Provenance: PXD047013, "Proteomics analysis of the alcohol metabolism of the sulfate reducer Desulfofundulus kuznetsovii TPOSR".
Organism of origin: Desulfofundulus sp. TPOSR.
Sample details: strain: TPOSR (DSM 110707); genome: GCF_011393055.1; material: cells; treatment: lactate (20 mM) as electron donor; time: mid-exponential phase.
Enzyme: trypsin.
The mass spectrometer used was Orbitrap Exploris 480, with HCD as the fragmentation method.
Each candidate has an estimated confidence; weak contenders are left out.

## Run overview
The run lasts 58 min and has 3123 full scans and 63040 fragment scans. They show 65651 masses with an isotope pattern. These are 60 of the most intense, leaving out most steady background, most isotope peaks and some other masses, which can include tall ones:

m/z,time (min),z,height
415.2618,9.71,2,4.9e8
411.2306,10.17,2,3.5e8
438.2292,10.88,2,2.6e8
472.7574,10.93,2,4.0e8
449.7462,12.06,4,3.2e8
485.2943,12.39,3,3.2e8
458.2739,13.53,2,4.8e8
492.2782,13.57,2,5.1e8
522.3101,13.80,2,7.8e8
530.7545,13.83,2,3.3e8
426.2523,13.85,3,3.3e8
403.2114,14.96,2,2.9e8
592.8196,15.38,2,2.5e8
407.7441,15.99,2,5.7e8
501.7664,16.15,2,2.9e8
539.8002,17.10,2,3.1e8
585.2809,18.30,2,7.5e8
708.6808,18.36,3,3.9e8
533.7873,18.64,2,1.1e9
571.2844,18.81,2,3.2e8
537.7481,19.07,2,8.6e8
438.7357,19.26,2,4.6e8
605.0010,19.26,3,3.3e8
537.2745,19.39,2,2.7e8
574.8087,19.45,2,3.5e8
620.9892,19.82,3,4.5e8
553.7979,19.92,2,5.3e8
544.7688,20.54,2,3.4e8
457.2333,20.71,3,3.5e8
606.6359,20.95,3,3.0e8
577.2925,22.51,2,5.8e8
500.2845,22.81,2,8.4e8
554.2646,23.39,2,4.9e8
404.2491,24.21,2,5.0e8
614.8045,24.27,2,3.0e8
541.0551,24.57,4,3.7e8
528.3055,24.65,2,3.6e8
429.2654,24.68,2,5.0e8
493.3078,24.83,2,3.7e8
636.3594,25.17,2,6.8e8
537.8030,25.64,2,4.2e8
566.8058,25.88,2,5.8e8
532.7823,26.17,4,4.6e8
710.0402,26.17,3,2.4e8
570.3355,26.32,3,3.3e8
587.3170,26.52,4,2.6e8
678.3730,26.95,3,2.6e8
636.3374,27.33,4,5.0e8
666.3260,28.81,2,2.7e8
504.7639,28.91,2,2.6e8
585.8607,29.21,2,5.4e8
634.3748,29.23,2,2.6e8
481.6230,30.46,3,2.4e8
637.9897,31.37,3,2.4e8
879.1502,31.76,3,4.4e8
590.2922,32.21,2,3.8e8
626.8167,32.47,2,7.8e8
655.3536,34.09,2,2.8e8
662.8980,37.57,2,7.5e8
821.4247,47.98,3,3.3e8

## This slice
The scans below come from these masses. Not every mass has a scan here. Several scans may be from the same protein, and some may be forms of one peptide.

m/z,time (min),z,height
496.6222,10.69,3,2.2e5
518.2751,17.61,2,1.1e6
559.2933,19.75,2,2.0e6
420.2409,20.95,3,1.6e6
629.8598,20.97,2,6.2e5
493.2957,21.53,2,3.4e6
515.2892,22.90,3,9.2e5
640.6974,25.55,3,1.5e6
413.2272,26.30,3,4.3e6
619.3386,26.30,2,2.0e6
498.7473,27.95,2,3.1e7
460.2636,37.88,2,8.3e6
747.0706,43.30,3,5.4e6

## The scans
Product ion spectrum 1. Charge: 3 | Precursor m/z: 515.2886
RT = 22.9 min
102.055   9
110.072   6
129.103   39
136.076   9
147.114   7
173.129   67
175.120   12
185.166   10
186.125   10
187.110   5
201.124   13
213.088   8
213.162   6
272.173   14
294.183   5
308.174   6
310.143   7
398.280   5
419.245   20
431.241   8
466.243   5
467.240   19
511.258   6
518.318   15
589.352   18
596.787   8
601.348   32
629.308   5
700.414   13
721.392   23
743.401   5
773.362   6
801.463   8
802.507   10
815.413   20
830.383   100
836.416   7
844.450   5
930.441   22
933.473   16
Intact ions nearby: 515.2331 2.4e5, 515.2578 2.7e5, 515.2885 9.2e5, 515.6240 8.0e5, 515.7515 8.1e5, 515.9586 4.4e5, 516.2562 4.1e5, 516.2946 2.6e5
Proposed peptide: GKVLSEETVGIHFK 0.99
Protein: Ribonuclease G (SAMN02745219_01481, A0A1M6FIM5, Desulfofundulus thermosubterraneus)
Fragment annotation: 102.055 = E immonium, 110.072 = H immonium, 129.103 = y1-H2O, 147.114 = y1, 186.125 = b2, 294.183 = y2, 398.280 = b4, 431.241 = y3, 601.348 = y5, 700.414 = y6, 743.401 = b7, 801.463 = y7, 844.450 = b8

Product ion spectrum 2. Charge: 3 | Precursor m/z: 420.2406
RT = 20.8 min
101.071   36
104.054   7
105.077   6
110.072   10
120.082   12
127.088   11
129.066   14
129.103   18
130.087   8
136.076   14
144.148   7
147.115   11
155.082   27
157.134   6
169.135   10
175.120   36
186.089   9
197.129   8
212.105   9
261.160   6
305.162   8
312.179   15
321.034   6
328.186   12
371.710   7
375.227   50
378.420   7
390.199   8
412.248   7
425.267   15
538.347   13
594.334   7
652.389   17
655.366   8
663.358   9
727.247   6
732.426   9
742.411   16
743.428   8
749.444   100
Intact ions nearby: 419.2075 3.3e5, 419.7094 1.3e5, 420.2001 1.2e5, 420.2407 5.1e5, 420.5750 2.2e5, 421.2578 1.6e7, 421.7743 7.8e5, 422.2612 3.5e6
Proposed peptide: AGQGPVPNLIHR 0.99
Protein: Ribonuclease G (SAMN02745219_01481, A0A1M6FIM5, Desulfofundulus thermosubterraneus)
Fragment annotation: 101.071 = a2, 110.072 = H immonium, 127.088 = GP-CO internal, 129.066 = b2, 155.082 = GP internal, 169.135 = PV-CO internal, 175.120 = y1, 186.089 = GQ internal, 197.129 = PV internal, 212.105 = PN internal, 312.179 = y2, 375.227 = y6++, 425.267 = y3, 538.347 = y4, 594.334 = y11++, 652.389 = y5, 749.444 = y6

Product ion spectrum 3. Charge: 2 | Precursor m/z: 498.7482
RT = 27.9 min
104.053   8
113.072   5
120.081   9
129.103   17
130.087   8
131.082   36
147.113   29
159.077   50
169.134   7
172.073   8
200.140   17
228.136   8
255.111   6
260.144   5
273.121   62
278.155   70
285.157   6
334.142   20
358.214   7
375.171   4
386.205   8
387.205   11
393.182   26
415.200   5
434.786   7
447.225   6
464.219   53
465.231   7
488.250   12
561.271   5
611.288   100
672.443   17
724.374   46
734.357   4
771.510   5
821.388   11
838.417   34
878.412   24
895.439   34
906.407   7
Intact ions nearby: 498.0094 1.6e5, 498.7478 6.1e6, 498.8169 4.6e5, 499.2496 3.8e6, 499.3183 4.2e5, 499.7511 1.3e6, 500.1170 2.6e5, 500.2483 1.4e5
Proposed peptide: TGNLFADMK 0.99
Protein: Heterodisulfide reductase subunit C (SAMN02745219_00998, A0A1M6DTW5, Desulfofundulus thermosubterraneus)
Fragment annotation: 104.053 = M immonium, 120.081 = F immonium, 129.103 = y1-H2O, 130.087 = y1-NH3, 131.082 = a2, 147.113 = y1, 159.077 = b2, 172.073 = GN internal, 200.140 = NL-CO internal, 228.136 = NL internal, 255.111 = b3-H2O, 260.144 = y2-H2O, 273.121 = b3, 278.155 = y2, 285.157 = GNL internal, 334.142 = FAD internal, 375.171 = y3-H2O, 386.205 = b4, 393.182 = y3, 447.225 = LFAD internal, 464.219 = y4, 611.288 = y5, 724.374 = y6, 821.388 = y7-NH3, 838.417 = y7, 878.412 = y8-NH3, 895.439 = y8

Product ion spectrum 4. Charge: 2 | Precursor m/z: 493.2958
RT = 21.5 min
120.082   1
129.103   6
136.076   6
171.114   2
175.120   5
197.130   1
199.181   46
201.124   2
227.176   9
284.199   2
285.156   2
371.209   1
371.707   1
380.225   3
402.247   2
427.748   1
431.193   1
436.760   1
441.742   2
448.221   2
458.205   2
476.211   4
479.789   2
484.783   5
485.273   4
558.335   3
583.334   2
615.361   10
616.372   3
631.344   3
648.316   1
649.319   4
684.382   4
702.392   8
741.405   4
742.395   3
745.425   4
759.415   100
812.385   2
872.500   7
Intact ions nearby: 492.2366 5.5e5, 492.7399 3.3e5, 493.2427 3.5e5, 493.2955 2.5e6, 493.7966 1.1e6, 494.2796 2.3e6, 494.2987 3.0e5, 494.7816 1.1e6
Proposed peptide: LIGSGGVNLR 0.99
Protein: Ribonuclease G (SAMN02745219_01481, A0A1M6FIM5, Desulfofundulus thermosubterraneus)
Fragment annotation: 171.114 = IG internal, 175.120 = y1, 199.181 = a2, 227.176 = b2, 284.199 = b3, 371.209 = y8-H2O++, 402.247 = y3, 427.748 = y9-H2O++, 484.783 = parent-NH3++, 485.273 = b6, 558.335 = y5, 615.361 = y6, 684.382 = y7-H2O, 702.392 = y7, 741.405 = y8-H2O, 742.395 = y8-NH3, 759.415 = y8, 872.500 = y9

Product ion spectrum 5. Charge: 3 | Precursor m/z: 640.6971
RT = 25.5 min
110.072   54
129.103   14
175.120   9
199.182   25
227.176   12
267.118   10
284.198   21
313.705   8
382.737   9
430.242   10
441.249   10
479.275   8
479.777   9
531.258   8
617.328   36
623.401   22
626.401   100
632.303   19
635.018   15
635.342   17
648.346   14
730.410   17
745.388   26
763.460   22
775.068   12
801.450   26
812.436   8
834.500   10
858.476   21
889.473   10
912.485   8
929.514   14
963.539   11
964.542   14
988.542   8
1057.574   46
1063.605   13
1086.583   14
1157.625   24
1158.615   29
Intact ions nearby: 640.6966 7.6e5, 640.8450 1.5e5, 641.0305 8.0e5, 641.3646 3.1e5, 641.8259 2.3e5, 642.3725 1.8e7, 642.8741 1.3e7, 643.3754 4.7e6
Proposed peptide: RTSADTILVEAHPLVAAR 0.99
Protein: Ribonuclease G (SAMN02745219_01481, A0A1M6FIM5, Desulfofundulus thermosubterraneus)
Fragment annotation: 110.072 = H immonium, 175.120 = y1, 199.182 = IL-CO internal, 227.176 = IL internal, 284.198 = LVA internal, 313.705 = y6++, 479.275 = b9++, 479.777 = b9++ iso1, 531.258 = b5, 626.401 = y6, 632.303 = b6, 635.018 = parent-NH3+++, 745.388 = b7, 763.460 = y7, 834.500 = y8, 858.476 = b8, 963.539 = y9, 964.542 = y9 iso1, 1086.583 = b10, 1157.625 = b11

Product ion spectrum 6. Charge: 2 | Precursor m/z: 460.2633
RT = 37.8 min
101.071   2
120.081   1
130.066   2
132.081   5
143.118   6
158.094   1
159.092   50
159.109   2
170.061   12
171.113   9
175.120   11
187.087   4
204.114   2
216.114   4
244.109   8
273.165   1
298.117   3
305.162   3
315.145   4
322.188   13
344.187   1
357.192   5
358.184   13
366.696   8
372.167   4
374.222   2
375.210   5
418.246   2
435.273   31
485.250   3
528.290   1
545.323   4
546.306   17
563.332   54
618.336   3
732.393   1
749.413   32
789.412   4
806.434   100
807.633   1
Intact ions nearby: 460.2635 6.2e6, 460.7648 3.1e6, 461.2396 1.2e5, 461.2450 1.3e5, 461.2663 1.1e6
Proposed peptide: LGWQLFR 0.99
Protein: Heterodisulfide reductase subunit C (SAMN02745219_00998, A0A1M6DTW5, Desulfofundulus thermosubterraneus)
Fragment annotation: 101.071 = Q immonium, 120.081 = F immonium, 143.118 = a2, 158.094 = y1-NH3, 159.092 = W immonium, 171.113 = b2, 175.120 = y1, 216.114 = GW-CO internal, 244.109 = GW internal, 305.162 = y2-NH3, 315.145 = WQ internal, 322.188 = y2, 357.192 = b3, 366.696 = y5-NH3++, 372.167 = GWQ internal, 375.210 = y5++, 418.246 = y3-NH3, 435.273 = y3, 485.250 = b4, 545.323 = y4-H2O, 546.306 = y4-NH3, 563.332 = y4, 732.393 = y5-NH3, 749.413 = y5, 789.412 = y6-NH3, 806.434 = y6

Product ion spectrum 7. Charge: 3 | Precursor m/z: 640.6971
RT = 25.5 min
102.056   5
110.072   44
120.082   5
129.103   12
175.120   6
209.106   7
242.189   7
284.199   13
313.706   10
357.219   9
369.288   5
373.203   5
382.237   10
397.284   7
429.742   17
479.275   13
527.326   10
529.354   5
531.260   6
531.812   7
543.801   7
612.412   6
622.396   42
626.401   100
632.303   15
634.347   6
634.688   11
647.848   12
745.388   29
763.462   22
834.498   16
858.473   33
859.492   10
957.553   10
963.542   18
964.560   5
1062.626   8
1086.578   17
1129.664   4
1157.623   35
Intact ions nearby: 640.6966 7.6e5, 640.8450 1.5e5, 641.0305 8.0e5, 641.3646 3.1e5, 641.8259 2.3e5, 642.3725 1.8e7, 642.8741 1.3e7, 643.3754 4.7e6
Same precursor as scan 5 and at about the same time. Recurring here: that scan's b10, b11, y1, y6, y6++, y7, y8 and y9.
Proposed peptide: RTSADTILVEAHPLVAAR 0.99
Protein: Ribonuclease G (SAMN02745219_01481, A0A1M6FIM5, Desulfofundulus thermosubterraneus)
Fragment annotation: 102.056 = E immonium, 110.072 = H immonium, 175.120 = y1, 209.106 = AH internal, 284.199 = LVA internal, 313.706 = y6++, 373.203 = b7++, 382.237 = y7++, 429.742 = b8++, 479.275 = b9++, 529.354 = y5, 531.260 = b5, 531.812 = y10++, 543.801 = b10++, 626.401 = y6, 632.303 = b6, 634.688 = parent-H2O+++, 647.848 = b12++, 745.388 = b7, 763.462 = y7, 834.498 = y8, 858.473 = b8, 957.553 = b9, 963.542 = y9, 1062.626 = y10, 1086.578 = b10, 1157.623 = b11

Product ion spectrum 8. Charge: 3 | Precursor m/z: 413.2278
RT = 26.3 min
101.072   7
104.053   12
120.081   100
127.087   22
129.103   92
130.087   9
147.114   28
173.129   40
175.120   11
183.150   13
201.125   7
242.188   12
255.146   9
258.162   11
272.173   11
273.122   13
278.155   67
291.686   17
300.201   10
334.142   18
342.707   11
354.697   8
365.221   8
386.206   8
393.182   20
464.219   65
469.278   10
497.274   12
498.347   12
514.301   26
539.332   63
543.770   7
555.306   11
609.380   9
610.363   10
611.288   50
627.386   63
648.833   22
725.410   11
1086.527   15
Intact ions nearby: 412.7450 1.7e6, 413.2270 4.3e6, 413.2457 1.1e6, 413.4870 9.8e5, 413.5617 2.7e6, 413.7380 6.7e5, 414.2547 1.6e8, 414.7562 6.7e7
Compared with scan 3, this peptide measures about 241.18 Da heavier. The peaks in common include that scan's y1, y2, y3, y4 and y5. Shifted by that mass: scan 3's b3 to 514.301 (b5 here), b4 to 627.386 (b6 here).
Proposed peptide: LKTGNLFADMK 0.99
Protein: Heterodisulfide reductase subunit C (SAMN02745219_00998, A0A1M6DTW5, Desulfofundulus thermosubterraneus)
Fragment annotation: 104.053 = M immonium, 120.081 = F immonium, 129.103 = y1-H2O, 130.087 = y1-NH3, 147.114 = y1, 242.188 = b2, 273.122 = TGN internal, 278.155 = y2, 334.142 = FAD internal, 386.206 = TGNL internal, 393.182 = y3, 464.219 = y4, 497.274 = b5-NH3, 514.301 = b5, 609.380 = b6-H2O, 610.363 = b6-NH3, 611.288 = y5, 627.386 = b6

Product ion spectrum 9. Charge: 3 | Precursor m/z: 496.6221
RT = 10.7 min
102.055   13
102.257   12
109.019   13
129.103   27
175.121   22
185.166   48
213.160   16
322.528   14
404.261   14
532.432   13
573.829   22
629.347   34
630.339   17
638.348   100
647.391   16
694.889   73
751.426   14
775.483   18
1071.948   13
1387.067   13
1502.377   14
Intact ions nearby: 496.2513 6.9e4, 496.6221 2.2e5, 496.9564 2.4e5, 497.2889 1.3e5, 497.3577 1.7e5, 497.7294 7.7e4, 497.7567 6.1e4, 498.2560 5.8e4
Proposed peptide: VLEEEIKKDKTR 0.99
Protein: Ribonuclease G (SAMN02745219_01481, A0A1M6FIM5, Desulfofundulus thermosubterraneus)
Fragment annotation: 102.055 = E immonium, 175.121 = y1, 185.166 = a2, 213.160 = b2, 404.261 = y3, 573.829 = y9++, 629.347 = y10-H2O++, 638.348 = y10++, 647.391 = y5, 694.889 = y11++, 775.483 = y6

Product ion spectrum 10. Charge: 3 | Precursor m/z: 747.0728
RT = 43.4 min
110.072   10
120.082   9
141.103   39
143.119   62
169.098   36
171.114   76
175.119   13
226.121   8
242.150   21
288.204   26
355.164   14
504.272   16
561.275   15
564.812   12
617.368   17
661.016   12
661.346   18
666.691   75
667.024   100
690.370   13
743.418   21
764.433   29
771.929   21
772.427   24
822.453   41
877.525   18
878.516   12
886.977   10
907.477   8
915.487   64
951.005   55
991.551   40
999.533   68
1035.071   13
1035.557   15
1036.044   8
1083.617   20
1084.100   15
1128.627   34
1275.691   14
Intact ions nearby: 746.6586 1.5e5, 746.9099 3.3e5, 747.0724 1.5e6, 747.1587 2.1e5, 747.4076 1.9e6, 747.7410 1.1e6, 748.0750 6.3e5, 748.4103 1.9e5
Proposed peptide: GIAPAGETGPLFHNLFLSEIR 0.99
Protein: Heterodisulfide reductase subunit C (SAMN02745219_00998, A0A1M6DTW5, Desulfofundulus thermosubterraneus)
Fragment annotation: 110.072 = H immonium, 120.082 = F immonium, 141.103 = AP-CO internal, 143.119 = a2, 169.098 = AP internal, 171.114 = b2, 175.119 = y1, 226.121 = PAG internal, 242.150 = b3, 288.204 = y2, 355.164 = PAGE internal, 504.272 = y4, 564.812 = y9++, 617.368 = y5, 666.691 = y18+++, 667.024 = y18+++ iso1, 690.370 = y19+++, 743.418 = y12++, 764.433 = y6, 771.929 = y13++, 772.427 = y13++ iso1, 822.453 = y14++, 877.525 = y7, 886.977 = y15++, 915.487 = y16++, 951.005 = y17++, 991.551 = y8, 999.533 = y18++, 1128.627 = y9, 1275.691 = y10

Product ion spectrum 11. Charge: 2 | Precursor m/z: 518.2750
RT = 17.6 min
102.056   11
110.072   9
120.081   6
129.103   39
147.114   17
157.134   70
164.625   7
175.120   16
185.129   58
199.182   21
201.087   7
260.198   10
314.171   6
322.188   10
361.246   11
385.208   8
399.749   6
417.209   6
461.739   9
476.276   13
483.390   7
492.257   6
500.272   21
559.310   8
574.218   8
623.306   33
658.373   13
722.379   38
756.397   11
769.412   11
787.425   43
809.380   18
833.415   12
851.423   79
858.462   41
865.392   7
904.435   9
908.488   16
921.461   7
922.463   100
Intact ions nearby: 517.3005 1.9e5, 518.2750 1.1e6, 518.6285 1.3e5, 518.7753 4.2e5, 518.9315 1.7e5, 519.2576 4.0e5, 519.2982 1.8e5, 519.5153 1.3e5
Proposed peptide: IAEVM[+15.9949]DTLK 0.99
Protein: Heterodisulfide reductase subunit C (SAMN02745219_00998, A0A1M6DTW5, Desulfofundulus thermosubterraneus)
Fragment annotation: 102.056 = E immonium, 129.103 = y1-H2O, 147.114 = y1, 157.134 = a2, 185.129 = b2, 201.087 = AE internal, 260.198 = y2, 314.171 = b3, 361.246 = y3, 417.209 = y7-H2O++, 461.739 = y8++, 476.276 = y4, 559.310 = y5-CH4SO, 623.306 = y5, 722.379 = y6, 787.425 = y7-CH4SO, 833.415 = y7-H2O, 851.423 = y7, 858.462 = y8-CH4SO, 904.435 = y8-H2O, 922.463 = y8

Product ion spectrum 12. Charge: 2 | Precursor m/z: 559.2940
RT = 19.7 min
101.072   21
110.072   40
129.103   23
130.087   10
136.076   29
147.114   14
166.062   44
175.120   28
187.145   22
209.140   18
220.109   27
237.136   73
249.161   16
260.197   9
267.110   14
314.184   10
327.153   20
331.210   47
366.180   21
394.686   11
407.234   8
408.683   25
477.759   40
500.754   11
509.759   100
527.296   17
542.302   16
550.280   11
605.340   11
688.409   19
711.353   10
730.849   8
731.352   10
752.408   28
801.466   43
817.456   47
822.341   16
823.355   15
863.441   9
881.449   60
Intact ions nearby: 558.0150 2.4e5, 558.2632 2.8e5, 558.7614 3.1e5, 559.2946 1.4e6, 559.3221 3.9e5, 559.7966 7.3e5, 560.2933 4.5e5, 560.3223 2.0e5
Proposed peptide: VHETMLM[+15.9949]LK 0.99
Protein: Heterodisulfide reductase subunit C (SAMN02745219_00998, A0A1M6DTW5, Desulfofundulus thermosubterraneus)
Fragment annotation: 110.072 = H immonium, 129.103 = y1-H2O, 130.087 = y1-NH3, 147.114 = y1, 209.140 = a2, 237.136 = b2, 260.197 = y2, 267.110 = HE internal, 366.180 = b3, 407.234 = y3, 477.759 = y8-CH4SO++, 500.754 = y8-H2O++, 509.759 = y8++, 527.296 = parent-CH4SO++, 688.409 = y6-CH4SO, 711.353 = b6, 752.408 = y6, 817.456 = y7-CH4SO, 863.441 = y7-H2O, 881.449 = y7

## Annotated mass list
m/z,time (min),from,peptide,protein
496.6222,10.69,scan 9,VLEEEIKKDKTR,Ribonuclease G (A0A1M6FIM5)
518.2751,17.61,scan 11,IAEVM[+15.9949]DTLK,Heterodisulfide reductase subunit C (A0A1M6DTW5)
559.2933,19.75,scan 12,VHETMLM[+15.9949]LK,Heterodisulfide reductase subunit C (A0A1M6DTW5)
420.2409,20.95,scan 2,AGQGPVPNLIHR,Ribonuclease G (A0A1M6FIM5)
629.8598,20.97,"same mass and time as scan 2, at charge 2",AGQGPVPNLIHR,Ribonuclease G (A0A1M6FIM5)
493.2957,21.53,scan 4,LIGSGGVNLR,Ribonuclease G (A0A1M6FIM5)
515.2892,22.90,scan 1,GKVLSEETVGIHFK,Ribonuclease G (A0A1M6FIM5)
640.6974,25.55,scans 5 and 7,RTSADTILVEAHPLVAAR,Ribonuclease G (A0A1M6FIM5)
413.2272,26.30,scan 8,LKTGNLFADMK,Heterodisulfide reductase subunit C (A0A1M6DTW5)
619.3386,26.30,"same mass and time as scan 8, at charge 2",LKTGNLFADMK,Heterodisulfide reductase subunit C (A0A1M6DTW5)
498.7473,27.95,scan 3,TGNLFADMK,Heterodisulfide reductase subunit C (A0A1M6DTW5)
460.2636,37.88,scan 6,LGWQLFR,Heterodisulfide reductase subunit C (A0A1M6DTW5)
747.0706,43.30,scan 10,GIAPAGETGPLFHNLFLSEIR,Heterodisulfide reductase subunit C (A0A1M6DTW5)

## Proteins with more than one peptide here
- Scans 1, 2, 4, 5, 7 and 9: 5 peptides of Ribonuclease G (SAMN02745219_01481, A0A1M6FIM5, Desulfofundulus thermosubterraneus). These scans cover residues 198-209, 360-371, 409-422 and 431-458 of its 560 residues.
- Scans 3, 6, 8, 10, 11 and 12: 6 peptides of Heterodisulfide reductase subunit C (SAMN02745219_00998, A0A1M6DTW5, Desulfofundulus thermosubterraneus). These scans cover residues 94-102, 109-129, 134-142 and 145-162 of its 189 residues.